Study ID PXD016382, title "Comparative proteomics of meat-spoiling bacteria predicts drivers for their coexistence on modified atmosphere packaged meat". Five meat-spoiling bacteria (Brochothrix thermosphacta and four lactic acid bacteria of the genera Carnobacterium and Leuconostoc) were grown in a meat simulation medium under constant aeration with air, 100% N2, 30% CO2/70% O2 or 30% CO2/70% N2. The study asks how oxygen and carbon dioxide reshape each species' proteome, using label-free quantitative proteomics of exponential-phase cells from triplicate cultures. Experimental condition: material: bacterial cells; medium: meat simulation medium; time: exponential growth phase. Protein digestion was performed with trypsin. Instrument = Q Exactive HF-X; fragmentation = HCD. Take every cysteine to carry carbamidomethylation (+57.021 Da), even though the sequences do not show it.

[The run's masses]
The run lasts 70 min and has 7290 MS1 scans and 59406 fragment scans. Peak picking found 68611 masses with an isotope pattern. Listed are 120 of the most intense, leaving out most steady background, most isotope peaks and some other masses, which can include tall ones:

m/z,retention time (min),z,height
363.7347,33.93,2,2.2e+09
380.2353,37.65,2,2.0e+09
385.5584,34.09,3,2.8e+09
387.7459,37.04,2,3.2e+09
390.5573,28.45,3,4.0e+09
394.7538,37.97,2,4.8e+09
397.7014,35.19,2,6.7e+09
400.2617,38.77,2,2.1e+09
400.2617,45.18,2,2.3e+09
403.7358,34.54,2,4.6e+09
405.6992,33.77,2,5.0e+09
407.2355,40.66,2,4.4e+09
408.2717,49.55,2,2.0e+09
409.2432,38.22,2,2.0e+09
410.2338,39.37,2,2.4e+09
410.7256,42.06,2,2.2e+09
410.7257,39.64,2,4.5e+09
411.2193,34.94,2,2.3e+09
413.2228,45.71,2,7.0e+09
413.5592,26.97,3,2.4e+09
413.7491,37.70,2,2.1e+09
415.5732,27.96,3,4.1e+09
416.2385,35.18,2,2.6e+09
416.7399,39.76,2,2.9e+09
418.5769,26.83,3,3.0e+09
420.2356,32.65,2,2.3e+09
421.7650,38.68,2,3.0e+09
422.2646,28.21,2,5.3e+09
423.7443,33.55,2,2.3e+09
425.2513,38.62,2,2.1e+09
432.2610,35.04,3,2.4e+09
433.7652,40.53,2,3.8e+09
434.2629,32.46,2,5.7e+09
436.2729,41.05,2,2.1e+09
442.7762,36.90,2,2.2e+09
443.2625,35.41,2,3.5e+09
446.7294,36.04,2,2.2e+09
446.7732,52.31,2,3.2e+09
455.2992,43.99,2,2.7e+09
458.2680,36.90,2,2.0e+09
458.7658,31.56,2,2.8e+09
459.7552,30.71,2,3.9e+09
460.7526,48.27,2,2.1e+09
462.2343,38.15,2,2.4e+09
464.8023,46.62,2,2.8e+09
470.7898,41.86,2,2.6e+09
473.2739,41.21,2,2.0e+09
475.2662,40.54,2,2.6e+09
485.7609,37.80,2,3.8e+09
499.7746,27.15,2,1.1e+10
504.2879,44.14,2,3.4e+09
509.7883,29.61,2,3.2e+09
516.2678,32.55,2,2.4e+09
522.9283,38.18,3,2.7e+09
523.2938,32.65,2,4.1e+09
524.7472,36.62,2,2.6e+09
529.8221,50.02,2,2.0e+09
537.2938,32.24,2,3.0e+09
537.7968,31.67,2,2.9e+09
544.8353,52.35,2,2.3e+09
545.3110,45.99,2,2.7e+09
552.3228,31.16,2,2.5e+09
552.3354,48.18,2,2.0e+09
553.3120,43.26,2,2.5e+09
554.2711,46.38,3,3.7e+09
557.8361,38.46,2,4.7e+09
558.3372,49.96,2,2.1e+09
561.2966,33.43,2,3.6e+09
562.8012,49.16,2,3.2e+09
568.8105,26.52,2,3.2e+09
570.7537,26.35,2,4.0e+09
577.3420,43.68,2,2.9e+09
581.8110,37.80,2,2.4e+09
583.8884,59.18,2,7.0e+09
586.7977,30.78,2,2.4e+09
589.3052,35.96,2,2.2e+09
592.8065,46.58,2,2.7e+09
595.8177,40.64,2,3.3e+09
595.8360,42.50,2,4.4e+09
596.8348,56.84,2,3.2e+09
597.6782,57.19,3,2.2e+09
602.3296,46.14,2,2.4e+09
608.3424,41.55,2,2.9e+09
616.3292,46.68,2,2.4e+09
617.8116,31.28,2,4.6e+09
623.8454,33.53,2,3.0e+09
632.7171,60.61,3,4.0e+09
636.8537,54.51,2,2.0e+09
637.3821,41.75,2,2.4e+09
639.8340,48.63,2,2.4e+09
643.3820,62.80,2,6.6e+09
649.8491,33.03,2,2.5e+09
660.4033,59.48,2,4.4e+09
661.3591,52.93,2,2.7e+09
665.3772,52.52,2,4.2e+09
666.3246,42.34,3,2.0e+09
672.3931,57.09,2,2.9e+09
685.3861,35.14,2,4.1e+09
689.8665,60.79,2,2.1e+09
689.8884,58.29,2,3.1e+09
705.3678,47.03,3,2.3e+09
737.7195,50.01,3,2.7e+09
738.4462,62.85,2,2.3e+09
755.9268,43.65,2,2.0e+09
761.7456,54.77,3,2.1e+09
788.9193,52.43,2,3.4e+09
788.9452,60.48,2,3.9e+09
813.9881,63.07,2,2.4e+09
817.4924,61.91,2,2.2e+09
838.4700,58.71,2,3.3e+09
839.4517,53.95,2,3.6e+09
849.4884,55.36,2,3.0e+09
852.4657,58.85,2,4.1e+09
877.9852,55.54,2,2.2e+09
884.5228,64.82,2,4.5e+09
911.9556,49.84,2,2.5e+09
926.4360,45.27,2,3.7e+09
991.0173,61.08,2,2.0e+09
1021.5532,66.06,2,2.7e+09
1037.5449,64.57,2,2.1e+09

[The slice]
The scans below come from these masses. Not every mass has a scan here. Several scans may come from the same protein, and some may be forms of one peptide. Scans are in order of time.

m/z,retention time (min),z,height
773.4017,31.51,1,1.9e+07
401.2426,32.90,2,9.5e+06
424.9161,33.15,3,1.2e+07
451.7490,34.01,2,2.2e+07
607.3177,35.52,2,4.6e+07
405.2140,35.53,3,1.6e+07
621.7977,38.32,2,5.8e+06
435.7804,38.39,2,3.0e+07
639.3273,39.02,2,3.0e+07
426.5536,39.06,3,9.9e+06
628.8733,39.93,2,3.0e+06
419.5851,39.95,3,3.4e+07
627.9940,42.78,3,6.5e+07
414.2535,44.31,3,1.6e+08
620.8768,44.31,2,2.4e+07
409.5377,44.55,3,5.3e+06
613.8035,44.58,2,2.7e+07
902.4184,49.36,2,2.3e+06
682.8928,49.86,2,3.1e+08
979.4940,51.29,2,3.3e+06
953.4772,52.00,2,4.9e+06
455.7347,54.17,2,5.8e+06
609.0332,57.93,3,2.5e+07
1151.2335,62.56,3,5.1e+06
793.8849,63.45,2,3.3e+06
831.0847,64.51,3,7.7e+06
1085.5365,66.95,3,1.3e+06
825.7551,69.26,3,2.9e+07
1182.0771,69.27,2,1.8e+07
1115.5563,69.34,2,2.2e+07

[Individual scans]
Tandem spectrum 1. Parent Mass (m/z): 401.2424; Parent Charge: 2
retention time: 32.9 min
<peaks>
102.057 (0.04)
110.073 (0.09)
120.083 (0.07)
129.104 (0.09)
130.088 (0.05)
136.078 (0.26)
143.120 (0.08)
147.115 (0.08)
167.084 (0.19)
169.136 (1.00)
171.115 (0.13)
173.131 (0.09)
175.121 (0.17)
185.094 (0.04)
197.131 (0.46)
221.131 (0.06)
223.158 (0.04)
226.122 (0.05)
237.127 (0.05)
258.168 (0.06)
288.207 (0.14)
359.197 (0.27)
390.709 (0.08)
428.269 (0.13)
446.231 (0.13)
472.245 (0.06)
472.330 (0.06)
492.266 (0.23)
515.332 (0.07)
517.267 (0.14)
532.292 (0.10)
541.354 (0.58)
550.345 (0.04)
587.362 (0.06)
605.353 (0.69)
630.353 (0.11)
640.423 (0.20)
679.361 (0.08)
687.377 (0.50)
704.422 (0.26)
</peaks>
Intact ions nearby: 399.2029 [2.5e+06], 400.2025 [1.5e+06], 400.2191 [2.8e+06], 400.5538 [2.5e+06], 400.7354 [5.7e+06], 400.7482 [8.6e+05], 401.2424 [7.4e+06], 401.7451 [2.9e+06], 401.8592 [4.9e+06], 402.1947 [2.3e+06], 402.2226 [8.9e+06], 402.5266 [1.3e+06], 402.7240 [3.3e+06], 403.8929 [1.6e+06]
Fragment ions:
m/z 175.121: y1 +R
m/z 492.266: y4 +AM(ox)V
m/z 605.353: y5 +I
m/z 704.422: y6 +V
m/z 197.131: b2 +PV
m/z 428.269: y4-CH4SO
m/z 541.354: y5-CH4SO
m/z 640.423: y6-CH4SO
m/z 169.136: a2
Putative IDs: {"PVIAM(ox)VR": 0.98}
From: 1,4-dihydroxy-2-naphthoyl-CoA synthase (menB, A0A1D2LP08)

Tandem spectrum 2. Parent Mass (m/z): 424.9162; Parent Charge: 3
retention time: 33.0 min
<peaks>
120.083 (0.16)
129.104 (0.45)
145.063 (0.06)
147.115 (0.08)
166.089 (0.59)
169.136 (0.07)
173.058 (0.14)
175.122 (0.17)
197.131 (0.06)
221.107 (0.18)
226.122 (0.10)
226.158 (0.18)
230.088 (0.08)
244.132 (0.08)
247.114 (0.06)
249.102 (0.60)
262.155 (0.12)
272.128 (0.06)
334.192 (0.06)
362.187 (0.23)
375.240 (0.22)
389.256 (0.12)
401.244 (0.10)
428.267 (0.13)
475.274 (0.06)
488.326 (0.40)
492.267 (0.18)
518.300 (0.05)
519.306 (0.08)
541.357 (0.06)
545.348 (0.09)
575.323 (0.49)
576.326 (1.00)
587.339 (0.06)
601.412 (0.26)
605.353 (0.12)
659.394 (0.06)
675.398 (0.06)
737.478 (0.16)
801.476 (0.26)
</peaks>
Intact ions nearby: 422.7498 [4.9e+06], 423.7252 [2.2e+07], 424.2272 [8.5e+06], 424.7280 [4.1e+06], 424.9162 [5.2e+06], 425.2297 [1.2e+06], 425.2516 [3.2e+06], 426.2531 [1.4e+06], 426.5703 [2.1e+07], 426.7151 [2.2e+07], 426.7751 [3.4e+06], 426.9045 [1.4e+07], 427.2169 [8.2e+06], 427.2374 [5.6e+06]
Against scan 1, this peptide measures about 471.26 Da heavier. Recurring here: that scan's y1, y4 and y5.
Fragment ions:
m/z 175.122: y1 +R
m/z 492.267: y4 +AM(ox)V
m/z 605.353: y5 +I
m/z 801.476: y7 +PV
m/z 401.244: y7^2
m/z 587.339: y10^2 +M(ox)PK
m/z 247.114: b2 +VM(ox)
m/z 428.267: y4-CH4SO
m/z 541.357: y5-CH4SO
m/z 737.478: y7-CH4SO
Putative IDs: {"VM(ox)PKPVIAM(ox)VR": 0.90}
From: 1,4-dihydroxy-2-naphthoyl-CoA synthase (menB, A0A1D2LP08)

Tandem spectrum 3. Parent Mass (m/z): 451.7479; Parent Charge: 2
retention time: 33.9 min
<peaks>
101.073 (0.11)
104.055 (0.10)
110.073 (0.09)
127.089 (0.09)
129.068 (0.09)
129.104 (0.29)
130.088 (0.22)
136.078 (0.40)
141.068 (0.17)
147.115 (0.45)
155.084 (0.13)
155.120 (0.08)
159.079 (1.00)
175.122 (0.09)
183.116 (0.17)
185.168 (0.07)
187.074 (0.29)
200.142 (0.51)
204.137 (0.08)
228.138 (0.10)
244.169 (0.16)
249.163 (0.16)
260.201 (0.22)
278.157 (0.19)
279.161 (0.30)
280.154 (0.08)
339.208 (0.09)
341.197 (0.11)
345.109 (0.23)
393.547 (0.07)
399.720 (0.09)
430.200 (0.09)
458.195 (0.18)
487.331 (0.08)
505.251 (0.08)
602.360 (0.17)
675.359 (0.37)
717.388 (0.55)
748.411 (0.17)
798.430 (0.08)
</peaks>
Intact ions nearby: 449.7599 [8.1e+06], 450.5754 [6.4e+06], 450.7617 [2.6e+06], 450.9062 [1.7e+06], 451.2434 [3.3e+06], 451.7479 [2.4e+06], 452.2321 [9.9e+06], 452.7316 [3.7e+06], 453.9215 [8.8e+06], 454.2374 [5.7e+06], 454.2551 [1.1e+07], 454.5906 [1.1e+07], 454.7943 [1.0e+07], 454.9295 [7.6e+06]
Fragment ions:
m/z 147.115: y1 +K
m/z 244.169: y2 +P
m/z 505.251: y4 +TC
m/z 675.359: y6 +GI
m/z 228.138: b2 +NI
m/z 129.104: y1-H2O
m/z 130.088: y1-NH3
m/z 200.142: a2
Putative IDs: {"NIGITCPK": 0.99}
From: Phosphotransacetylase (BTBSAS_100103, A0A291BVQ7)

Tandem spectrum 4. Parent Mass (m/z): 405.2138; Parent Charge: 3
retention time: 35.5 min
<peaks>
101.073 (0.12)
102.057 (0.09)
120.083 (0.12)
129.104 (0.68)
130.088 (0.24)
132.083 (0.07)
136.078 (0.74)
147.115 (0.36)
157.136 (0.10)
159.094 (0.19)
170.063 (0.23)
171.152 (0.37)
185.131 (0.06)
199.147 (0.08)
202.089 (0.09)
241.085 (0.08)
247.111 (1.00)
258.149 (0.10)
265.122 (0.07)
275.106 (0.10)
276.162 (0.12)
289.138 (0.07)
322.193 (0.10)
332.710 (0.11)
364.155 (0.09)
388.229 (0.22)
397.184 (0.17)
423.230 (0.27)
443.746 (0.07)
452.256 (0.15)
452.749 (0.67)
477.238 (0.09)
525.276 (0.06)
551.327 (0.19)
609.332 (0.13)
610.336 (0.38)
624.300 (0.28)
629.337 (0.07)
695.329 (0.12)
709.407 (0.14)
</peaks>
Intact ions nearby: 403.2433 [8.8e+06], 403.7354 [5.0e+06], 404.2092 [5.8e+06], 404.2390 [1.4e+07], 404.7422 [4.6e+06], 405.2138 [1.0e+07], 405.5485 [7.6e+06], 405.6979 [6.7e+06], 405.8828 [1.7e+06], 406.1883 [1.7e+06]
Fragment ions:
m/z 147.115: y1 +K
m/z 276.162: y2 +E
m/z 423.230: y3 +F
m/z 551.327: y4 +K
m/z 332.710: y5^2 +I
m/z 129.104: y1-H2O
m/z 130.088: y1-NH3
m/z 258.149: y2-H2O
m/z 388.229: y6-H2O^2
m/z 452.256: y7-H2O^2
m/z 452.749: y7-NH3^2
m/z 275.106: b2-H2O
m/z 102.057: a1
m/z 265.122: a2
m/z 101.073: immonium Q
m/z 120.083: immonium F
m/z 136.078: immonium Y
Putative IDs: {"EYQEIKFEK": 0.99}
From: 1,4-dihydroxy-2-naphthoyl-CoA synthase (menB, A0A1D2LP08)

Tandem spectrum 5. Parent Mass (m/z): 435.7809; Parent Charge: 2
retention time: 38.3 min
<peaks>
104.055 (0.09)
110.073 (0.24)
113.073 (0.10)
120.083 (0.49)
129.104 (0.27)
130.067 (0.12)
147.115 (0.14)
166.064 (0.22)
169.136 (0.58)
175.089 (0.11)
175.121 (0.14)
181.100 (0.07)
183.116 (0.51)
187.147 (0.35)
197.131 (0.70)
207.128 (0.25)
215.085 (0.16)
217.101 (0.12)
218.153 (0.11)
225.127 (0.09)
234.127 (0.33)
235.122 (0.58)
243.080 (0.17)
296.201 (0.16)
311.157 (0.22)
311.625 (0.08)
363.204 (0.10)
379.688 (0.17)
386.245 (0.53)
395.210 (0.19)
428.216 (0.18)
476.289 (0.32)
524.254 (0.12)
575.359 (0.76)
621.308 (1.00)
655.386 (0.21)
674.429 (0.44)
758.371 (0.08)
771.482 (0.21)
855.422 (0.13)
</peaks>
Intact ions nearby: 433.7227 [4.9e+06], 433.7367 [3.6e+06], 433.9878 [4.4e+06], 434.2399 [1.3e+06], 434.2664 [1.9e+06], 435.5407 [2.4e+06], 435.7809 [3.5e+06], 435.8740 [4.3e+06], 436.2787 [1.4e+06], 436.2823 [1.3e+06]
Fragment ions:
m/z 175.121: y1 +R
m/z 363.204: y3 +TS
m/z 476.289: y4 +L
m/z 575.359: y5 +V
m/z 674.429: y6 +V
m/z 771.482: y7 +P
m/z 386.245: y7^2
m/z 197.131: b2 +VP
m/z 296.201: b3 +V
m/z 169.136: a2
Putative IDs: {"VPVVLTSR": 0.99}
From: Phosphotransacetylase (BTBSAS_100103, A0A291BVQ7)
Looks chimeric with: NFGMPHPEGYR (3+, m/z 435.54): y3 395.210, y4 524.254, y5 621.308, y6 758.371, y7 855.422

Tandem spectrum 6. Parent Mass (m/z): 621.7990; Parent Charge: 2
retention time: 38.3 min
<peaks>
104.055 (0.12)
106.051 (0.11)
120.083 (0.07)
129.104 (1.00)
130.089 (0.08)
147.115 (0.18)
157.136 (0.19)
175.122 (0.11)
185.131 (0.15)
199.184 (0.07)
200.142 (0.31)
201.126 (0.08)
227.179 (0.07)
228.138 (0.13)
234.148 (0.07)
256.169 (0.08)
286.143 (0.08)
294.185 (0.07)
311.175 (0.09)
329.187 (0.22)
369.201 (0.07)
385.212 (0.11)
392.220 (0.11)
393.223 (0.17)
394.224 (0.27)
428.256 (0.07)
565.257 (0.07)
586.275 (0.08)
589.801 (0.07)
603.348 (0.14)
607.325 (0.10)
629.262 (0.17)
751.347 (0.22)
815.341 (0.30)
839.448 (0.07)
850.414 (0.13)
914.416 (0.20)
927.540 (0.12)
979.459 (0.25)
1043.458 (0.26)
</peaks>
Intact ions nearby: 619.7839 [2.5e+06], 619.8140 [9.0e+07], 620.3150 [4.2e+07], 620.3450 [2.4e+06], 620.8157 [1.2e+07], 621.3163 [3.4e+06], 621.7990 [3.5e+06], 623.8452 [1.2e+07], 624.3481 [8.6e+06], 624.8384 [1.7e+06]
Fragment ions:
m/z 175.122: y1 +R
m/z 629.262: y4 +FM(ox)C
m/z 815.341: y5 +W
m/z 914.416: y6 +V
m/z 1043.458: y7 +E
m/z 586.275: y8^2 +K
m/z 200.142: b2 +AK
m/z 329.187: b3 +E
m/z 428.256: b4 +V
m/z 751.347: y5-CH4SO
m/z 850.414: y6-CH4SO
m/z 979.459: y7-CH4SO
m/z 311.175: b3-H2O
m/z 589.801: prec-CH4SO^2
m/z 104.055: immonium M
m/z 120.083: immonium F
Putative IDs: {"AKEVWFM(ox)CR": 0.99}
From: 1,4-dihydroxy-2-naphthoyl-CoA synthase (menB, A0A1D2LP08)

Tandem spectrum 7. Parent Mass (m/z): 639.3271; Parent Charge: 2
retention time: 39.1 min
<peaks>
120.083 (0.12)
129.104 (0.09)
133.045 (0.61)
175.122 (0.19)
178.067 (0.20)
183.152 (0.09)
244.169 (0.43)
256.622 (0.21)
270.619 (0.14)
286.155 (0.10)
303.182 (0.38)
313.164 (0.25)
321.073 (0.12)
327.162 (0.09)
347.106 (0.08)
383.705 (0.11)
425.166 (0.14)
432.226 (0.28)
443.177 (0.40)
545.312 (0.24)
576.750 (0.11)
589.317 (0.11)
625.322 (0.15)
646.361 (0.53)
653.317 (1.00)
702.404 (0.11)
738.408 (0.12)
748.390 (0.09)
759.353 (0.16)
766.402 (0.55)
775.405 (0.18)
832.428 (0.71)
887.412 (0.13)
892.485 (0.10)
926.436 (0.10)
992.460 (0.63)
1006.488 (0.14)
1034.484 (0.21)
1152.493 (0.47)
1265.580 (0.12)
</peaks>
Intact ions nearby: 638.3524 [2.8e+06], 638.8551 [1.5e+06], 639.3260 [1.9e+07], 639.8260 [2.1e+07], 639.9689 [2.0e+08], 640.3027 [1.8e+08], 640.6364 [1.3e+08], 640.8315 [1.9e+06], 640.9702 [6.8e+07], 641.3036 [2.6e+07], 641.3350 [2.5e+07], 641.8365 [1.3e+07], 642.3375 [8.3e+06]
Fragment ions:
m/z 244.169: y2 +PK
m/z 286.155: b2 +RE
m/z 759.353: b6
m/z 887.412: b7 +Q
m/z 1034.484: b8 +F
m/z 129.104: y1-H2O
m/z 1006.488: a8
m/z 120.083: immonium F
Putative IDs: {"REPNFDQFPK": 0.90}
From: 1,4-dihydroxy-2-naphthoyl-CoA synthase (menB, A0A1D2LP08)
Looks chimeric with: HGM(ox)TPIICCGETLEQR (3+, m/z 639.97): y1 175.122, y2 303.182, y3 432.226, b4 443.177, y4 545.312, y5 646.361, b6 653.317, b7 766.402, y6 775.405, y7 832.428, b8 926.436, y8 992.460, y9 1152.493, y10 1265.580

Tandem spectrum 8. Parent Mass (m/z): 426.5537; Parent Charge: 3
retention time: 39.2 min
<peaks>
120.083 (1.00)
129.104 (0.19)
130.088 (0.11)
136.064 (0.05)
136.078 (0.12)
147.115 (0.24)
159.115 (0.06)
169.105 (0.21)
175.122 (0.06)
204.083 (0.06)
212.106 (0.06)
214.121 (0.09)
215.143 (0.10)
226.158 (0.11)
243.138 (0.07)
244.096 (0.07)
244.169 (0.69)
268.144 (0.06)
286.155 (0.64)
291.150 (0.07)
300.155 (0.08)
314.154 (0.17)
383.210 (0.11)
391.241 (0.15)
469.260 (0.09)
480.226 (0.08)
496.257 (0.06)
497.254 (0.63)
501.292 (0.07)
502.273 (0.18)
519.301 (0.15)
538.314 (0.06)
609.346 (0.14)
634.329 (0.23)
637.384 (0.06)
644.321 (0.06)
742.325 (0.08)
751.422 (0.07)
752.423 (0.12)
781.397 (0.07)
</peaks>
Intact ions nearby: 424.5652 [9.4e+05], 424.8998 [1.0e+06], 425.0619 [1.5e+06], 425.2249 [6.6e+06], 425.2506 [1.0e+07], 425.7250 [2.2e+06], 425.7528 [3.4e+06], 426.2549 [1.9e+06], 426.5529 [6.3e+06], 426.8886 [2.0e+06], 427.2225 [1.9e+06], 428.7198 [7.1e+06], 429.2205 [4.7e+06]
Fragment ions:
m/z 147.115: y1 +K
m/z 244.169: y2 +P
m/z 391.241: y3 +F
m/z 519.301: y4 +Q
m/z 634.329: y5 +D
m/z 781.397: y6 +F
m/z 286.155: b2 +RE
m/z 383.210: b3 +P
m/z 497.254: b4 +N
m/z 644.321: b5 +F
m/z 129.104: y1-H2O
m/z 130.088: y1-NH3
m/z 226.158: y2-H2O
m/z 501.292: y4-H2O
m/z 502.273: y4-NH3
m/z 268.144: b2-H2O
m/z 480.226: b4-NH3
m/z 314.154: b5-NH3^2
m/z 742.325: b6-NH3
m/z 469.260: a4
m/z 212.106: PN internal
m/z 244.096: DQ internal
m/z 120.083: immonium F
Putative IDs: {"REPNFDQFPK": 0.99}
From: 1,4-dihydroxy-2-naphthoyl-CoA synthase (menB, A0A1D2LP08)

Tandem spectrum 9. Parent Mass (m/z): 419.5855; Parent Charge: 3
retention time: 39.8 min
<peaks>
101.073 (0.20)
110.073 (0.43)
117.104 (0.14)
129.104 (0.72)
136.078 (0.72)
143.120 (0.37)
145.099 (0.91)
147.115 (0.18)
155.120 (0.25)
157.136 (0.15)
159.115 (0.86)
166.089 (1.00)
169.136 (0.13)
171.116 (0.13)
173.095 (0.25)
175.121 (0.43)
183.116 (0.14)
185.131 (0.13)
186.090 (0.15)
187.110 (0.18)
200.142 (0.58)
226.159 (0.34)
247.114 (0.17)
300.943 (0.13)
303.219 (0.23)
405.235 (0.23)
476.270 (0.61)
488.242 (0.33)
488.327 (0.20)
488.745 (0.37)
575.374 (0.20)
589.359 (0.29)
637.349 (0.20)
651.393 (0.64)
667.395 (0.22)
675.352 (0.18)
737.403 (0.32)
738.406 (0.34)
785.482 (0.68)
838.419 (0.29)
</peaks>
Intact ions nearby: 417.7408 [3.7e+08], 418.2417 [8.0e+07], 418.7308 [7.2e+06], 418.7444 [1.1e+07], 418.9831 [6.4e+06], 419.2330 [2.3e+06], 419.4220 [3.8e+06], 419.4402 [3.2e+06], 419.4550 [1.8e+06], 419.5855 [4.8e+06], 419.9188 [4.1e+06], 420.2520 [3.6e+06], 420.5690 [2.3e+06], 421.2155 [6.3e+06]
Against scan 2, this peptide measures about 15.99 Da lighter. The peaks in common include that scan's b2 and y1. Shifted by that mass: that scan's y4 to 476.270, y5 to 589.359, y7 to 785.482.
Fragment ions:
m/z 175.121: y1 +R
m/z 405.235: y3 +MV
m/z 476.270: y4 +A
m/z 589.359: y5 +I
m/z 785.482: y7 +PV
m/z 247.114: b2 +VM(ox)
m/z 183.116: b2-CH4SO
Putative IDs: {"VM(ox)PKPVIAMVR": 0.99}
From: 1,4-dihydroxy-2-naphthoyl-CoA synthase (menB, A0A1D2LP08)

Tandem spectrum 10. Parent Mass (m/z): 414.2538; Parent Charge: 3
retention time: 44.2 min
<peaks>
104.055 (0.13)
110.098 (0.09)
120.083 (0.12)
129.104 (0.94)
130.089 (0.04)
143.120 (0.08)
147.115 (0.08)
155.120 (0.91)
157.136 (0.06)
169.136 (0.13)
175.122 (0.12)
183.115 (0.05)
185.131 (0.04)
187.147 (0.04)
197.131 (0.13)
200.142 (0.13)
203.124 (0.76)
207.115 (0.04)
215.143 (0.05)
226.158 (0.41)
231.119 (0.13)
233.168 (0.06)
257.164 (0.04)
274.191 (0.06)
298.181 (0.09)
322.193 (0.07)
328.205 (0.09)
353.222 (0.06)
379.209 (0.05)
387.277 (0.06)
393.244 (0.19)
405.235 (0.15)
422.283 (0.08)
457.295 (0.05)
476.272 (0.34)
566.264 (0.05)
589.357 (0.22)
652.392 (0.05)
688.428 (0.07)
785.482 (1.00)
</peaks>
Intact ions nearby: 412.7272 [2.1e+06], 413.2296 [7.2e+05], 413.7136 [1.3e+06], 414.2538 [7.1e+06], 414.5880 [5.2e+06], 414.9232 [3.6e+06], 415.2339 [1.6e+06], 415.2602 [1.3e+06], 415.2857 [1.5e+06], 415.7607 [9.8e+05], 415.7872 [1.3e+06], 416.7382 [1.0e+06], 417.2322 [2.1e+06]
Relative to scan 9, this peptide measures about 16.00 Da lighter. Shared peaks include that scan's y1, y3, y4, y5 and y7. Moved by the same mass: scan 9's b2 to 231.119.
Fragment ions:
m/z 175.122: y1 +R
m/z 274.191: y2 +V
m/z 405.235: y3 +M
m/z 476.272: y4 +A
m/z 589.357: y5 +I
m/z 688.428: y6 +V
m/z 785.482: y7 +P
m/z 393.244: y7^2
m/z 457.295: y8^2 +K
m/z 231.119: b2 +VM
m/z 652.392: b6
m/z 257.164: y2-NH3
m/z 203.124: a2
m/z 157.136: IA-CO internal
m/z 169.136: PV-CO internal
m/z 185.131: IA internal
m/z 197.131: PV internal
m/z 226.158: PK internal
m/z 422.283: PKPV internal
m/z 104.055: immonium M
Putative IDs: {"VMPKPVIAMVR": 0.99}
From: 1,4-dihydroxy-2-naphthoyl-CoA synthase (menB, A0A1D2LP08)

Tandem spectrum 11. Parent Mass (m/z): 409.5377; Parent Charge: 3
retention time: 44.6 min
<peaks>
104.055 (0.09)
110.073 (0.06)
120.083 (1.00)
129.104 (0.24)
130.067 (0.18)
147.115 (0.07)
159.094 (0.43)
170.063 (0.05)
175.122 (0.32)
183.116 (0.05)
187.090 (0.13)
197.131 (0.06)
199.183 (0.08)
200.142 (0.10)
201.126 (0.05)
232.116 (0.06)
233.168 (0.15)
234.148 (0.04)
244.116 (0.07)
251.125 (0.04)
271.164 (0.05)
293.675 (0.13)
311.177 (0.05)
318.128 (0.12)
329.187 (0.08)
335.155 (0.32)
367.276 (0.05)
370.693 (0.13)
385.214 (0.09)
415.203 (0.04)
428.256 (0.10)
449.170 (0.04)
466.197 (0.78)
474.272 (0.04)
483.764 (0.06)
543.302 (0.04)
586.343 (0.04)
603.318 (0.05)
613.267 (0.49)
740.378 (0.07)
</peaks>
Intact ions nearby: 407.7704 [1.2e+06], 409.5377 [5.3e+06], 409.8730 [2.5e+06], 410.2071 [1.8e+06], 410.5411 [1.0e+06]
Compared with scan 6, the neutral mass is about 15.99 Da lighter. Recurring here: scan 6's b2, b3, b4 and y1. Shifted by that mass: that scan's y4 to 613.267.
Fragment ions:
m/z 175.122: y1 +R
m/z 335.155: y2 +C
m/z 466.197: y3 +M
m/z 613.267: y4 +F
m/z 200.142: b2 +AK
m/z 329.187: b3 +E
m/z 428.256: b4 +V
m/z 318.128: y2-NH3
m/z 449.170: y3-NH3
m/z 183.116: b2-NH3
m/z 311.177: b3-H2O
m/z 415.203: EVW internal
m/z 543.302: KEVW internal
m/z 104.055: immonium M
m/z 120.083: immonium F
m/z 159.094: immonium W
Putative IDs: {"AKEVWFMCR": 0.99}
From: 1,4-dihydroxy-2-naphthoyl-CoA synthase (menB, A0A1D2LP08)

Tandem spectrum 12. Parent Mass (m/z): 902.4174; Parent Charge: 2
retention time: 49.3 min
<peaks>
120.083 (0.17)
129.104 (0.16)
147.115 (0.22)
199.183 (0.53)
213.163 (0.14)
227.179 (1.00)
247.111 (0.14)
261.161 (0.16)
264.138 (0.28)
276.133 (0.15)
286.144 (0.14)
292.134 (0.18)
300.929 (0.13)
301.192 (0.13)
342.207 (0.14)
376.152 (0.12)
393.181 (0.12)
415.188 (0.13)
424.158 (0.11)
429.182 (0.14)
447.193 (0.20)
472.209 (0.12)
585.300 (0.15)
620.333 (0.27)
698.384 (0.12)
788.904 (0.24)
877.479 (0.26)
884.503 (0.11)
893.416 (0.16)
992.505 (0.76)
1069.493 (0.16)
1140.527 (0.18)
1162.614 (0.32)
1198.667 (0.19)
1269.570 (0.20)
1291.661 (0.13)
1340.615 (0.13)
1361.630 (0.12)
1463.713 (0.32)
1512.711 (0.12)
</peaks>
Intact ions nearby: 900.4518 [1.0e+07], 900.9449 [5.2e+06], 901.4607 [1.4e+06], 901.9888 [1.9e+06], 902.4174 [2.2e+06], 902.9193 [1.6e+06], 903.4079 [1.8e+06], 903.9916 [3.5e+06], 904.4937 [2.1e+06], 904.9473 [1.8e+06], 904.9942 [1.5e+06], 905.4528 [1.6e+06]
Fragment ions:
m/z 147.115: y1 +K
m/z 261.161: y2 +N
m/z 1069.493: y8
m/z 1140.527: y9 +A
m/z 1269.570: y10 +E
m/z 1340.615: y11 +A
m/z 1512.711: y13 +TA
m/z 292.134: b2 +QY
m/z 393.181: b3 +T
m/z 129.104: y1-H2O
m/z 376.152: b3-NH3
m/z 447.193: b4-NH3
m/z 264.138: a2
m/z 893.416: prec-H2O^2
Putative IDs: {"QYTAAEAYDMNWVNK": 0.99}
From: 1,4-dihydroxy-2-naphthoyl-CoA synthase (menB, A0A1D2LP08)

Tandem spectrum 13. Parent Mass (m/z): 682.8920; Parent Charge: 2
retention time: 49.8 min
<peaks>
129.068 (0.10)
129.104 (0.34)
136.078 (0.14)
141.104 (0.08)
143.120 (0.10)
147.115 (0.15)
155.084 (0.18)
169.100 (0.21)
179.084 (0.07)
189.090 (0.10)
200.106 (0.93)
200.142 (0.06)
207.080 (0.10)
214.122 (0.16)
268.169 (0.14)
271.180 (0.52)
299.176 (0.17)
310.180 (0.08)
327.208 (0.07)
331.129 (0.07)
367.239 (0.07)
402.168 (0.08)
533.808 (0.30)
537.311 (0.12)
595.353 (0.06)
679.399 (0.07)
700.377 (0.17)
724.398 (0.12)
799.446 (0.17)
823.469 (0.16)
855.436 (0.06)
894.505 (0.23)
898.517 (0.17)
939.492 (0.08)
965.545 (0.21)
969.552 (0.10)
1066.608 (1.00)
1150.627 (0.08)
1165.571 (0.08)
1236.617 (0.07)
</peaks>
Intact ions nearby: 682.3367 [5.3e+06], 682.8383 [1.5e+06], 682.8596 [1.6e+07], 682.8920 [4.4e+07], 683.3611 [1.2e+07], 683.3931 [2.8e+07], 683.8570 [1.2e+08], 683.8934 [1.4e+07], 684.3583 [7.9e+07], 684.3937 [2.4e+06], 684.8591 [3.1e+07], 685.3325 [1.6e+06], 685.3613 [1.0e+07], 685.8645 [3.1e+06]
Fragment ions:
m/z 147.115: y1 +K
m/z 537.311: y5
m/z 700.377: y6 +Y
m/z 799.446: y7 +V
m/z 898.517: y8 +V
m/z 969.552: y9 +A
m/z 1066.608: y10 +P
m/z 533.808: y10^2
m/z 129.068: b2 +AG
m/z 200.106: b3 +A
m/z 299.176: b4 +V
m/z 129.104: y1-H2O
m/z 271.180: a4
m/z 141.104: PA-CO internal
m/z 169.100: PA internal
m/z 268.169: AVP internal
m/z 367.239: VPAV internal
m/z 136.078: immonium Y
Putative IDs: {"AGAVPAVVYGYGIK": 0.99}
From: Large ribosomal subunit protein bL25 (ctc, A0A1D2L6R4)
Looks chimeric with: DTGGAAAVESLTFK (2+, m/z 683.86): b4 331.129, b5 402.168, y5 595.353, y6 724.398, y7 823.469, y8 894.505, y9 965.545, y12 1150.627

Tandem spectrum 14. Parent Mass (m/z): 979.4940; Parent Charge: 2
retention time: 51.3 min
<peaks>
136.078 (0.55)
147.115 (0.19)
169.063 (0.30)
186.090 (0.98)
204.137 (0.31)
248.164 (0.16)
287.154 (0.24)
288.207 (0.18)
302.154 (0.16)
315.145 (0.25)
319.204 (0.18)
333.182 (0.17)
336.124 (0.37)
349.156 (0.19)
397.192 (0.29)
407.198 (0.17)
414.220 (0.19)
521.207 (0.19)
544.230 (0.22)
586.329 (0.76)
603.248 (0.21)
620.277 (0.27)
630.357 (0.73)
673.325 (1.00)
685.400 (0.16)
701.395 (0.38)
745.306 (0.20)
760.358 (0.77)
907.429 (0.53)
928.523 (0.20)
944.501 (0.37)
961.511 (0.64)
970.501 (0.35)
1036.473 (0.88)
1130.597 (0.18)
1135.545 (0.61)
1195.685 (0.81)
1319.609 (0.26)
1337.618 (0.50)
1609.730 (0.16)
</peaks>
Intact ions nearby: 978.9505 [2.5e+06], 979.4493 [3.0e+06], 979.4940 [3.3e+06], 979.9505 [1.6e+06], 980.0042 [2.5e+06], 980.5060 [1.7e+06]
Fragment ions:
m/z 147.115: y1 +K
m/z 248.164: y2 +T
m/z 319.204: y3 +A
m/z 630.357: y6 +PDV
m/z 701.395: y7 +A
m/z 928.523: y9 +NI
m/z 1195.685: y12 +PGL
m/z 414.220: b3 +QWV
m/z 397.192: b3-NH3
m/z 544.230: b4-NH3
m/z 745.306: b6-H2O
m/z 287.154: a2
m/z 970.501: prec-H2O^2
Putative IDs: {"QWVM(ox)SDPGLNIAPDVATK": 0.90}
From: Phosphotransacetylase (BTBSAS_100103, A0A291BVQ7)

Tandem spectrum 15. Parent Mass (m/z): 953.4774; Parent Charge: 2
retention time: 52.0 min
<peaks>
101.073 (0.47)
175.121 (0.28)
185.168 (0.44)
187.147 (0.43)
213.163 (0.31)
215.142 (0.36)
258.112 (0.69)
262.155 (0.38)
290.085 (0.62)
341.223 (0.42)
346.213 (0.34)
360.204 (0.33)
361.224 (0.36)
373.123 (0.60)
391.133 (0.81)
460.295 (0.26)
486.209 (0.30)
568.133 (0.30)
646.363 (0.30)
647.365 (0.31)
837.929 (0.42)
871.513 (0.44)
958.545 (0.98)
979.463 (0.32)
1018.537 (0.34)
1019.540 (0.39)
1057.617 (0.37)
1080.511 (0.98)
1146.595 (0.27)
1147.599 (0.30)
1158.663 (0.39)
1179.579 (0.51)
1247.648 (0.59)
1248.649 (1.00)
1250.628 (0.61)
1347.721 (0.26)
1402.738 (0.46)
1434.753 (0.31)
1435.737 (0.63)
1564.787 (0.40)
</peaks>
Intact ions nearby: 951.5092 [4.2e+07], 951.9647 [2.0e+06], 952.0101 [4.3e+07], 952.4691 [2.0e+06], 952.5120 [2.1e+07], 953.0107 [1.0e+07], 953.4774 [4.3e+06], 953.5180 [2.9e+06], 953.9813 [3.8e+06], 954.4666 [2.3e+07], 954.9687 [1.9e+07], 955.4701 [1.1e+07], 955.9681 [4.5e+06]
Fragment ions:
m/z 346.213: y3 +QAK
m/z 871.513: y9
m/z 958.545: y10 +S
m/z 1057.617: y11 +V
m/z 1158.663: y12 +T
m/z 1402.738: y14 +DE
m/z 290.085: b2 +CE
m/z 391.133: b3 +T
m/z 373.123: b3-H2O
m/z 486.209: b4-H2O
m/z 101.073: immonium Q
Putative IDs: {"CETIDETVSGAVQAVQAK": 0.90}
From: Phosphotransacetylase (BTBSAS_100103, A0A291BVQ7)
Looks chimeric with: TLEEGQAVTFEVEDGQR (2+, m/z 954.47): y1 175.121, b2 215.142, y3 360.204, y8 979.463, y9 1080.511, y10 1179.579, y11 1250.628

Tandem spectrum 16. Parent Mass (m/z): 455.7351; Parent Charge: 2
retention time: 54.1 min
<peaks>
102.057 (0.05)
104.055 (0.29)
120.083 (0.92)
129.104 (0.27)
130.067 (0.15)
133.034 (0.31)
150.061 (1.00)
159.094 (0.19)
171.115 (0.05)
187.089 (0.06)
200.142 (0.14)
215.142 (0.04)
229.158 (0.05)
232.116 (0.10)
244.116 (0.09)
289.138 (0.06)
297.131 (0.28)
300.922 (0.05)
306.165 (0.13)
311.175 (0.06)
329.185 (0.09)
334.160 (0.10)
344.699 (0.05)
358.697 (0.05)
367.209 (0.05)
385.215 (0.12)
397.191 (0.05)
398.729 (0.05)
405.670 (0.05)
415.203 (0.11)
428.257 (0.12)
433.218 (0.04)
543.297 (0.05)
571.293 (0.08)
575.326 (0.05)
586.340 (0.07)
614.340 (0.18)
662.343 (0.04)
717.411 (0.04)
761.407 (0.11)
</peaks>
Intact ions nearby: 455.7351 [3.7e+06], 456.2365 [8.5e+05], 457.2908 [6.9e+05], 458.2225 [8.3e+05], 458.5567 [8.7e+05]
Relative to scan 11, this peptide measures about 316.14 Da lighter. Shared peaks include scan 11's b2, b3 and b4. Moved by the same mass: scan 11's y3 to 150.061 (y1 here), y4 to 297.131 (y2 here).
Fragment ions:
m/z 150.061: y1 +M
m/z 297.131: y2 +F
m/z 200.142: b2 +AK
m/z 329.185: b3 +E
m/z 428.257: b4 +V
m/z 614.340: b5 +W
m/z 761.407: b6 +F
m/z 311.175: b3-H2O
m/z 586.340: a5
m/z 306.165: WF-CO internal
m/z 334.160: WF internal
m/z 397.191: EVW-H2O internal
m/z 415.203: EVW internal
m/z 543.297: KEVW internal
m/z 102.057: immonium E
m/z 104.055: immonium M
m/z 120.083: immonium F
m/z 159.094: immonium W
Putative IDs: {"AKEVWFM": 0.95}
From: 1,4-dihydroxy-2-naphthoyl-CoA synthase (menB, A0A1D2LP08)

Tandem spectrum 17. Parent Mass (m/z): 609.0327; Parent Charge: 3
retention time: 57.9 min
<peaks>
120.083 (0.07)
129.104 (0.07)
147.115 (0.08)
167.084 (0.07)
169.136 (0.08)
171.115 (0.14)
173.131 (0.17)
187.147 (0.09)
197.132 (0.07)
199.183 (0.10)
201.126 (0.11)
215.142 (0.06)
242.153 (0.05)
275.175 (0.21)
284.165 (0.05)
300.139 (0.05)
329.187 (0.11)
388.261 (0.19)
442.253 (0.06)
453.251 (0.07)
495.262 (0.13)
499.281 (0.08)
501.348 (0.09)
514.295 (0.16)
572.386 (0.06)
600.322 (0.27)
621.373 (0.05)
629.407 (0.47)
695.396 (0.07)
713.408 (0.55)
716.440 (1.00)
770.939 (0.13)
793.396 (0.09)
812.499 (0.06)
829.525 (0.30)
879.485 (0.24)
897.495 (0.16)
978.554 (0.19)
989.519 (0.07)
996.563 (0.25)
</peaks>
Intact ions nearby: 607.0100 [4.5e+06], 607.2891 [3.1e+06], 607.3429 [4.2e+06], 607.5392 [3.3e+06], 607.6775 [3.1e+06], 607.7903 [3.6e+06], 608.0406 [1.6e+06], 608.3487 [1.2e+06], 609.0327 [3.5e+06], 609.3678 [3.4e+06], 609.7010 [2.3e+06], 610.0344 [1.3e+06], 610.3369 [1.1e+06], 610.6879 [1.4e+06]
Fragment ions:
m/z 147.115: y1 +K
m/z 275.175: y3 +GA
m/z 388.261: y4 +I
m/z 501.348: y5 +I
m/z 572.386: y6 +A
m/z 629.407: y7 +G
m/z 716.440: y8 +S
m/z 829.525: y9 +I
m/z 215.142: b2 +TI
m/z 453.251: b4 +TH
m/z 600.322: b5 +F
m/z 713.408: b6 +I
m/z 897.495: b8 +PS
m/z 996.563: b9 +V
m/z 129.104: y1-H2O
m/z 201.126: y2-NH3
m/z 812.499: y9-NH3
m/z 197.132: b2-H2O
m/z 695.396: b6-H2O
m/z 879.485: b8-H2O
m/z 978.554: b9-H2O
m/z 187.147: a2
m/z 171.115: IG internal
m/z 242.153: GAI internal
m/z 284.165: PSV internal
m/z 329.187: ISGA internal
m/z 120.083: immonium F
Putative IDs: {"TITHFIPSVISGAIIGAK": 0.99}
From: Phosphotransacetylase (BTBSAS_100103, A0A291BVQ7)

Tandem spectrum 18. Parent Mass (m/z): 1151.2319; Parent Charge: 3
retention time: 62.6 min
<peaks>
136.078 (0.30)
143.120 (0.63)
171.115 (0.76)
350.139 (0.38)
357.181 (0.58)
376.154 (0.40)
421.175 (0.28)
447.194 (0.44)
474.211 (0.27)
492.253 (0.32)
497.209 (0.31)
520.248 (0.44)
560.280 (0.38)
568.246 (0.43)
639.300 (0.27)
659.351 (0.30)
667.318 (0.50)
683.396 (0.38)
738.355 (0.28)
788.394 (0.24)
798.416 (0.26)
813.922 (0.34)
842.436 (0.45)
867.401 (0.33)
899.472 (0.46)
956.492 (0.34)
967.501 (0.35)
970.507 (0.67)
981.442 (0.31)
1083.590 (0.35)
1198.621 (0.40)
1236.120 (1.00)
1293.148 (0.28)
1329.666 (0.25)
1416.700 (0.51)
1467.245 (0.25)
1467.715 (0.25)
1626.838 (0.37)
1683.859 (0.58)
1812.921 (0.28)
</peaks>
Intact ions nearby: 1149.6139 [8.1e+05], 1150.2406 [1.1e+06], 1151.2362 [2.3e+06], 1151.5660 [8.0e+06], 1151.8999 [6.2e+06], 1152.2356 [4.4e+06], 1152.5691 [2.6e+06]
Fragment ions:
m/z 683.396: y7
m/z 798.416: y8 +D
m/z 899.472: y9 +T
m/z 970.507: y10 +A
m/z 1083.590: y11 +I
m/z 1198.621: y12 +D
m/z 1329.666: y13 +M
m/z 1416.700: y14 +S
m/z 1626.838: y16 +PI
m/z 813.922: y16^2
m/z 1683.859: y17 +G
m/z 842.436: y17^2
m/z 956.492: y19^2 +VE
m/z 1236.120: y24^2
m/z 1293.148: y25^2 +N
m/z 171.115: b2 +AV
m/z 357.181: b4 +AD
m/z 520.248: b5 +Y
m/z 667.318: b6 +F
m/z 738.355: b7 +A
m/z 867.401: b8 +E
m/z 981.442: b9 +N
m/z 143.120: a2
m/z 492.253: a5
m/z 350.139: ADY internal
m/z 376.154: PYD internal
m/z 447.194: PYDA internal
m/z 497.209: ADYF internal
m/z 560.280: PYDAI internal
m/z 659.351: PYDAIV internal
m/z 136.078: immonium Y
Putative IDs: {"AVADYFAENPYDAIVEGPISMDIATDAHSAVAK": 0.99}
From: Phosphotransacetylase (BTBSAS_100103, A0A291BVQ7)

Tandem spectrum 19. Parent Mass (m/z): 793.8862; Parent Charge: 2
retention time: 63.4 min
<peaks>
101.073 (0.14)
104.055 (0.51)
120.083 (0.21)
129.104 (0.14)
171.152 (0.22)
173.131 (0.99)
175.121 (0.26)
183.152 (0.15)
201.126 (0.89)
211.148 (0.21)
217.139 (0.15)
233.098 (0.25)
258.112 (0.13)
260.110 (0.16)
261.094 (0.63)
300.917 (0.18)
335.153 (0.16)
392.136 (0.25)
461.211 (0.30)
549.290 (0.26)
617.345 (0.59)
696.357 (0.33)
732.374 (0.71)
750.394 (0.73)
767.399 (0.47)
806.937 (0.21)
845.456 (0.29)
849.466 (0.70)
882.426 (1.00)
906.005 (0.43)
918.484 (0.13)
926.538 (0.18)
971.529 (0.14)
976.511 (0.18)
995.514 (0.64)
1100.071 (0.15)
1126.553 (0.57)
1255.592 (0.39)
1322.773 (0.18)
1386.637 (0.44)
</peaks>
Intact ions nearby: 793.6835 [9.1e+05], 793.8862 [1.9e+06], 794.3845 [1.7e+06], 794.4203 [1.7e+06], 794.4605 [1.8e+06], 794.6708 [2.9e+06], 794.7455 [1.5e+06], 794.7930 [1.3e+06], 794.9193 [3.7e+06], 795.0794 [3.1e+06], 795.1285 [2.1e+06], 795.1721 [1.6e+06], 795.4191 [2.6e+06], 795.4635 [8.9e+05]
Fragment ions:
m/z 175.121: y1 +R
m/z 335.153: y2 +C
m/z 549.290: y4 +TI
m/z 696.357: y5 +F
m/z 767.399: y6 +A
m/z 882.426: y7 +D
m/z 995.514: y8 +I
m/z 1126.553: y9 +M
m/z 1255.592: y10 +E
m/z 1386.637: y11 +M
m/z 201.126: b2 +TV
m/z 461.211: b4 +ME
m/z 173.131: a2
m/z 233.098: ME-CO internal
m/z 261.094: ME internal
m/z 392.136: MEM internal
m/z 104.055: immonium M
m/z 120.083: immonium F
Putative IDs: {"TVMEMIDAFTICR": 0.99}
From: 1,4-dihydroxy-2-naphthoyl-CoA synthase (menB, A0A1D2LP08)

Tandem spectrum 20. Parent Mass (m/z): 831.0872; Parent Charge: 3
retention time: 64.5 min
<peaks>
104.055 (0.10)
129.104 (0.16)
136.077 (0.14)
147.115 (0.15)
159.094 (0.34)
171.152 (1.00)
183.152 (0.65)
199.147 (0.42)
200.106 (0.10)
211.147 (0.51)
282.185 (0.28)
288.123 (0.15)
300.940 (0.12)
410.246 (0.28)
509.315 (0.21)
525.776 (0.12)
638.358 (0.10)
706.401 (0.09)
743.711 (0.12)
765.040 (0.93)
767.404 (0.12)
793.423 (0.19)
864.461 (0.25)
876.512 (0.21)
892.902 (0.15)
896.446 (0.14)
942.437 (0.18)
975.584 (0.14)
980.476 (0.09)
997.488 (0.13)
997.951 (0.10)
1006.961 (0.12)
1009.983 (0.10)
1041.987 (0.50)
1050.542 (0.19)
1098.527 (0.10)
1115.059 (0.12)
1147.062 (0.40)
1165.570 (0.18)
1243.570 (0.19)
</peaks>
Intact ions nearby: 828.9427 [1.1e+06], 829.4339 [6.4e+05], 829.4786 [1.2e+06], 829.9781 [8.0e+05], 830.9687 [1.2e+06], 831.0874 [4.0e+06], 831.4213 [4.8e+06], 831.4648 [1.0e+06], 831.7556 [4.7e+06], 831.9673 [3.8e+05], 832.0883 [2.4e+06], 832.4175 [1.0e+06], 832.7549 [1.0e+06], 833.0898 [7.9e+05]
Fragment ions:
m/z 147.115: y1 +K
m/z 793.423: y6
m/z 864.461: y7 +A
m/z 1050.542: y8 +W
m/z 525.776: y8^2
m/z 1165.570: y9 +D
m/z 892.902: y14^2
m/z 942.437: y15^2 +V
m/z 1041.987: y17^2 +AQ
m/z 1098.527: y18^2 +L
m/z 1147.062: y19^2 +P
m/z 765.040: y19^3
m/z 199.147: b2 +VV
m/z 129.104: y1-H2O
m/z 997.951: y16-NH3^2
m/z 1009.983: y17-CH4SO^2
m/z 1115.059: y19-CH4SO^2
m/z 171.152: a2
m/z 183.152: PL-CO internal
m/z 200.106: AQ internal
m/z 211.147: PL internal
m/z 282.185: PLA internal
m/z 410.246: PLAQ internal
m/z 509.315: PLAQV internal
m/z 638.358: PLAQVE internal
m/z 104.055: immonium M
m/z 159.094: immonium W
Putative IDs: {"VVPLAQVEEETMDWAEEM(ox)LKK": 0.99}
From: 1,4-dihydroxy-2-naphthoyl-CoA synthase (menB, A0A1D2LP08)
Looks chimeric with: TADLGDIVGITGLLM(ox)R (2+, m/z 830.96): b3 288.123, y6 706.401, y8 876.512, y9 975.584

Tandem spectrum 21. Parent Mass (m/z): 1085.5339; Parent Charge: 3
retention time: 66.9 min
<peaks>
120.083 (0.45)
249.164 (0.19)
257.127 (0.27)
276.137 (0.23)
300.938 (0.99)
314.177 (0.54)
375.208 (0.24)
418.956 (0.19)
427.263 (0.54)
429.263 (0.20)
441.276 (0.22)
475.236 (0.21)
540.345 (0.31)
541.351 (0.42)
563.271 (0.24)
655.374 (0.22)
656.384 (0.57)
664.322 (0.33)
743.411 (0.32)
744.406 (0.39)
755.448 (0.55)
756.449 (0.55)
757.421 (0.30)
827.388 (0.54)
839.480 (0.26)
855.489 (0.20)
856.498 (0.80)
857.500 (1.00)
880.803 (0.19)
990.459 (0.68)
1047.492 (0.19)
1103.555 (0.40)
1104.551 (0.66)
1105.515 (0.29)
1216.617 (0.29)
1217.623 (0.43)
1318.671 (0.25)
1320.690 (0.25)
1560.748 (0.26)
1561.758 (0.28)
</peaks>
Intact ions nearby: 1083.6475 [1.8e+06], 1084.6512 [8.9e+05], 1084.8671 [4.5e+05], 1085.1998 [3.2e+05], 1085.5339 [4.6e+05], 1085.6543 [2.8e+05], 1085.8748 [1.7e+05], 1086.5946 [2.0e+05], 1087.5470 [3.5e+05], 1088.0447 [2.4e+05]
Fragment ions:
m/z 563.271: y5
m/z 664.322: y6 +T
m/z 827.388: y7 +Y
m/z 990.459: y8 +Y
m/z 1103.555: y9 +L
m/z 1216.617: y10 +L
m/z 1560.748: y14
m/z 475.236: b5
m/z 1047.492: b11
m/z 276.137: FAG internal
m/z 120.083: immonium F
m/z 1104.551: y9 M+1
m/z 1217.623: y10 M+1
m/z 1561.758: y14 M+1
Putative IDs: {"AAFNADTDGLAGLQQFAGDATLLYYTTDEAK selected as M+3": 0.75, "AAFNADTDGLAGLQQ(deam)FAGDATLLYYTTDEAK selected as M+2": 0.05, "AAFNADTDGLAGLQ(deam)QFAGDATLLYYTTDEAK selected as M+2": 0.05}
The extra dalton could be deamidation or an isotope peak.
From: 1,4-dihydroxy-2-naphthoyl-CoA synthase (menB, A0A1D2LP08)

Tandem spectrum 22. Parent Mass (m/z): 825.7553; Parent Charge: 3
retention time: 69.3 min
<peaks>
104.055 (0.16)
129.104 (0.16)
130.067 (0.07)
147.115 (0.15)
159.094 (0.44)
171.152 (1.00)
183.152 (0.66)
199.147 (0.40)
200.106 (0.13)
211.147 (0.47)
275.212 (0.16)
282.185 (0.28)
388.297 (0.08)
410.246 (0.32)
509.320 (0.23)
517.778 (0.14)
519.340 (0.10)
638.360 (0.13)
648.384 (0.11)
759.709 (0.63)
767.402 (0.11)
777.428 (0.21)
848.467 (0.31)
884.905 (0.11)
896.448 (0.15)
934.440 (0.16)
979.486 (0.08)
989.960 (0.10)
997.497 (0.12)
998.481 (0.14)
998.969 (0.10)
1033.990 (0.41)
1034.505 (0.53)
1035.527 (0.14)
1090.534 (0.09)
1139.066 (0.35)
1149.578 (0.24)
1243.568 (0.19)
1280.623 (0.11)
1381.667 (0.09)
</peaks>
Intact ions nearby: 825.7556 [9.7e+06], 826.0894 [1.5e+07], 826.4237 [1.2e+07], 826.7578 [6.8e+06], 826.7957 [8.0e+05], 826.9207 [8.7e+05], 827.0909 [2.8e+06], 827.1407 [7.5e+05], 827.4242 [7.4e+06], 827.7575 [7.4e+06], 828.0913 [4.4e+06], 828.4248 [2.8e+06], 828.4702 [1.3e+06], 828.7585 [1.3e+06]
Compared with scan 20, this peptide measures about 16.00 Da lighter. Shared peaks include that scan's b2 and y1. Moved by the same mass, divided by the ion's charge: that scan's y6 to 777.428, y7 to 848.467, y8^2 to 517.778, y9 to 1149.578, y14^2 to 884.905.
Fragment ions:
m/z 147.115: y1 +K
m/z 275.212: y2 +K
m/z 388.297: y3 +L
m/z 519.340: y4 +M
m/z 648.384: y5 +E
m/z 777.428: y6 +E
m/z 848.467: y7 +A
m/z 517.778: y8^2 +W
m/z 1149.578: y9 +D
m/z 1280.623: y10 +M
m/z 1381.667: y11 +T
m/z 884.905: y14^2 +EEE
m/z 934.440: y15^2 +V
m/z 1033.990: y17^2 +AQ
m/z 1090.534: y18^2 +L
m/z 1139.066: y19^2 +P
m/z 759.709: y19^3
m/z 199.147: b2 +VV
m/z 129.104: y1-H2O
m/z 989.960: y16-NH3^2
m/z 171.152: a2
m/z 183.152: PL-CO internal
m/z 200.106: AQ internal
m/z 211.147: PL internal
m/z 282.185: PLA internal
m/z 410.246: PLAQ internal
m/z 638.360: PLAQVE internal
m/z 104.055: immonium M
m/z 159.094: immonium W
Putative IDs: {"VVPLAQVEEETMDWAEEMLKK": 0.99}
From: 1,4-dihydroxy-2-naphthoyl-CoA synthase (menB, A0A1D2LP08)

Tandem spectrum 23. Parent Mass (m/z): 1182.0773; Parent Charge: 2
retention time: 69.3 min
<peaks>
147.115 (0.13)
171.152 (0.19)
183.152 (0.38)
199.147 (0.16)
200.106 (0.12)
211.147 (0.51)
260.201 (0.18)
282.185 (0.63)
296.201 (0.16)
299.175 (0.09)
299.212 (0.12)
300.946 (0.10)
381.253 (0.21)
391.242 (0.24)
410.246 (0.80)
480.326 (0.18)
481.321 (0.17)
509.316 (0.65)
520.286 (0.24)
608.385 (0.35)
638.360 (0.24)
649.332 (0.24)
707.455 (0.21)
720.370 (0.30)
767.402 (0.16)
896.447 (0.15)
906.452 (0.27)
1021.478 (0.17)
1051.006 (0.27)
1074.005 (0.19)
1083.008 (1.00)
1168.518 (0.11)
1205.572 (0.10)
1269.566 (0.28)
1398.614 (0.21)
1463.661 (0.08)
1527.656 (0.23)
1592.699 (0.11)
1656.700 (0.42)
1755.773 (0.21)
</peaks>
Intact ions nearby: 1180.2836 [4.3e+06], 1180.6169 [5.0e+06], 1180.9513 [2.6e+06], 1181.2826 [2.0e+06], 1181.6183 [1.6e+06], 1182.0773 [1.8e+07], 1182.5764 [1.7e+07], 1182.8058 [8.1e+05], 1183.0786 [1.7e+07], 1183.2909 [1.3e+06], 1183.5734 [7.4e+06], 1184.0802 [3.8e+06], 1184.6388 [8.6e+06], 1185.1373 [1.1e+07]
Relative to scan 20, this peptide measures about 128.10 Da lighter. Recurring here: that scan's b2 and y1. Shifted by that mass, divided by the ion's charge: that scan's y19^2 to 1083.008 (y18^2 here).
Fragment ions:
m/z 147.115: y1 +K
m/z 260.201: y2 +L
m/z 391.242: y3 +M
m/z 520.286: y4 +E
m/z 649.332: y5 +E
m/z 720.370: y6 +A
m/z 906.452: y7 +W
m/z 1021.478: y8 +D
m/z 1168.518: y9 +M(ox)
m/z 1269.566: y10 +T
m/z 1398.614: y11 +E
m/z 1527.656: y12 +E
m/z 1656.700: y13 +E
m/z 1755.773: y14 +V
m/z 1083.008: y18^2
m/z 199.147: b2 +VV
m/z 296.201: b3 +P
m/z 480.326: b5 +LA
m/z 608.385: b6 +Q
m/z 707.455: b7 +V
m/z 1205.572: y10-CH4SO
m/z 1463.661: y12-CH4SO
m/z 1592.699: y13-CH4SO
m/z 1051.006: y18-CH4SO^2
m/z 1074.005: y18-H2O^2
m/z 171.152: a2
m/z 183.152: PL-CO internal
m/z 200.106: AQ internal
m/z 211.147: PL internal
m/z 282.185: PLA internal
m/z 299.175: AQV internal
m/z 381.253: VPLA internal
m/z 410.246: PLAQ internal
m/z 509.316: PLAQV internal
m/z 638.360: PLAQVE internal
Putative IDs: {"VVPLAQVEEETM(ox)DWAEEMLK": 0.99}
From: 1,4-dihydroxy-2-naphthoyl-CoA synthase (menB, A0A1D2LP08)

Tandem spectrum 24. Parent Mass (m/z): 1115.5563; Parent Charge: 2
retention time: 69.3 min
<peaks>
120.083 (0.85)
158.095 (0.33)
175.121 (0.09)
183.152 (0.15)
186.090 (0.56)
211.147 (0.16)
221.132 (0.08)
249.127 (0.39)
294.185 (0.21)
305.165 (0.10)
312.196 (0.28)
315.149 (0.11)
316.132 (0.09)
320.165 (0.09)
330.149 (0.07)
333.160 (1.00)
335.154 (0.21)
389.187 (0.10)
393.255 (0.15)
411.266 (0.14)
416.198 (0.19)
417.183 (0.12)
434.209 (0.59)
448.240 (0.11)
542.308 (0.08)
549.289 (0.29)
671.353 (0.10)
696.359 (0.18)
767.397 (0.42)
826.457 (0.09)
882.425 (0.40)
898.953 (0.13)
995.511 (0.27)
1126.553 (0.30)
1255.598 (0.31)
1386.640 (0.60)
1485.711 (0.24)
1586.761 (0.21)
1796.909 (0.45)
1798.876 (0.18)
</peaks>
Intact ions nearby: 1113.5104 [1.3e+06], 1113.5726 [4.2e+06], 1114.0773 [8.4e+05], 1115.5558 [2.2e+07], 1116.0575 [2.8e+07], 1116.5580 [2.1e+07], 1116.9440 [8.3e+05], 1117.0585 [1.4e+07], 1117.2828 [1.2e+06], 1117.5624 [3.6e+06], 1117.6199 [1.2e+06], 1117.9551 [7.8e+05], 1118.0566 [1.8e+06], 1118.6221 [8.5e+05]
Compared with scan 19, this peptide measures about 643.34 Da heavier. The peaks in common include scan 19's y4, y5, y6, y7, y8, y9, y10 and y11.
Fragment ions:
m/z 175.121: y1 +R
m/z 335.154: y2 +C
m/z 448.240: y3 +I
m/z 549.289: y4 +T
m/z 696.359: y5 +F
m/z 767.397: y6 +A
m/z 882.425: y7 +D
m/z 995.511: y8 +I
m/z 1126.553: y9 +M
m/z 1255.598: y10 +E
m/z 1386.640: y11 +M
m/z 1485.711: y12 +V
m/z 1586.761: y13 +T
m/z 1796.909: y15 +PL
m/z 898.953: y15^2
m/z 186.090: b2 +NA
m/z 333.160: b3 +F
m/z 434.209: b4 +T
m/z 315.149: b3-H2O
m/z 316.132: b3-NH3
m/z 416.198: b4-H2O
m/z 417.183: b4-NH3
m/z 826.457: b8-H2O
m/z 158.095: a2
m/z 305.165: a3
m/z 183.152: PL-CO internal
m/z 211.147: PL internal
m/z 221.132: FT-CO internal
m/z 249.127: FT internal
m/z 294.185: TPL-H2O internal
m/z 312.196: TPL internal
m/z 320.165: AFT internal
m/z 411.266: PLTV internal
m/z 542.308: PLTVM internal
m/z 671.353: PLTVME internal
m/z 120.083: immonium F
Putative IDs: {"NAFTPLTVMEMIDAFTICR": 0.99}
From: 1,4-dihydroxy-2-naphthoyl-CoA synthase (menB, A0A1D2LP08)

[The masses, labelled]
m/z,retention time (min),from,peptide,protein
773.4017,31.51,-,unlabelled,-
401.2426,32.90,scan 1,PVIAM(ox)VR,menB
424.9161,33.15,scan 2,VM(ox)PKPVIAM(ox)VR,menB
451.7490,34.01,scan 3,NIGITCPK,Phosphotransacetylase (A0A291BVQ7)
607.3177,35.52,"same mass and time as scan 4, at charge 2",EYQEIKFEK,menB
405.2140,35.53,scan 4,EYQEIKFEK,menB
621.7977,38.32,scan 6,AKEVWFM(ox)CR,menB
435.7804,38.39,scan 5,VPVVLTSR,Phosphotransacetylase (A0A291BVQ7)
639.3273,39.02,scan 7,REPNFDQFPK,menB
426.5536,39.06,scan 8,REPNFDQFPK,menB
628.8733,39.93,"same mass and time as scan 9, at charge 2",VM(ox)PKPVIAMVR,menB
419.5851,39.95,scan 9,VM(ox)PKPVIAMVR,menB
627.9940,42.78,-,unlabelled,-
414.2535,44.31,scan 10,VMPKPVIAMVR,menB
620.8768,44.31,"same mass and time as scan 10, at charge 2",VMPKPVIAMVR,menB
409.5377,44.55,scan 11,AKEVWFMCR,menB
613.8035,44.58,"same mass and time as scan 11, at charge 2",AKEVWFMCR,menB
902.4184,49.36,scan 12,QYTAAEAYDMNWVNK,menB
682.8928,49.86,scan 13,AGAVPAVVYGYGIK,ctc
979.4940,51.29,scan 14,QWVM(ox)SDPGLNIAPDVATK,Phosphotransacetylase (A0A291BVQ7)
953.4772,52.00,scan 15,CETIDETVSGAVQAVQAK,Phosphotransacetylase (A0A291BVQ7)
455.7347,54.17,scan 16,AKEVWFM,menB
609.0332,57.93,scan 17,TITHFIPSVISGAIIGAK,Phosphotransacetylase (A0A291BVQ7)
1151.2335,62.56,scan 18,AVADYFAENPYDAIVEGPISMDIATDAHSAVAK,Phosphotransacetylase (A0A291BVQ7)
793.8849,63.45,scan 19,TVMEMIDAFTICR,menB
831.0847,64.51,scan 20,VVPLAQVEEETMDWAEEM(ox)LKK,menB
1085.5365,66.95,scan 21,AAFNADTDGLAGLQQFAGDATLLYYTTDEAK selected as M+3 (uncertain),menB
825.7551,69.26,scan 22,VVPLAQVEEETMDWAEEMLKK,menB
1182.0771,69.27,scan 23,VVPLAQVEEETM(ox)DWAEEMLK,menB
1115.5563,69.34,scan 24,NAFTPLTVMEMIDAFTICR,menB

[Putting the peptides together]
- Scans 1, 2, 4, 6, 7, 8, 9, 10, 11, 12, 16, 19, 20, 21, 22, 23 and 24: 12 peptides of 1,4-dihydroxy-2-naphthoyl-CoA synthase (menB, A0A1D2LP08). These scans cover residues 11-19, 35-53, 105-115, 168-212, 222-252 and 262-271 of its 273 residues.
- Scans 3, 5, 14, 15, 17 and 18: 6 peptides of Phosphotransacetylase (BTBSAS_100103, A0A291BVQ7). These scans cover residues 56-73, 119-136, 149-156, 178-210 and 237-262 of its 282 residues.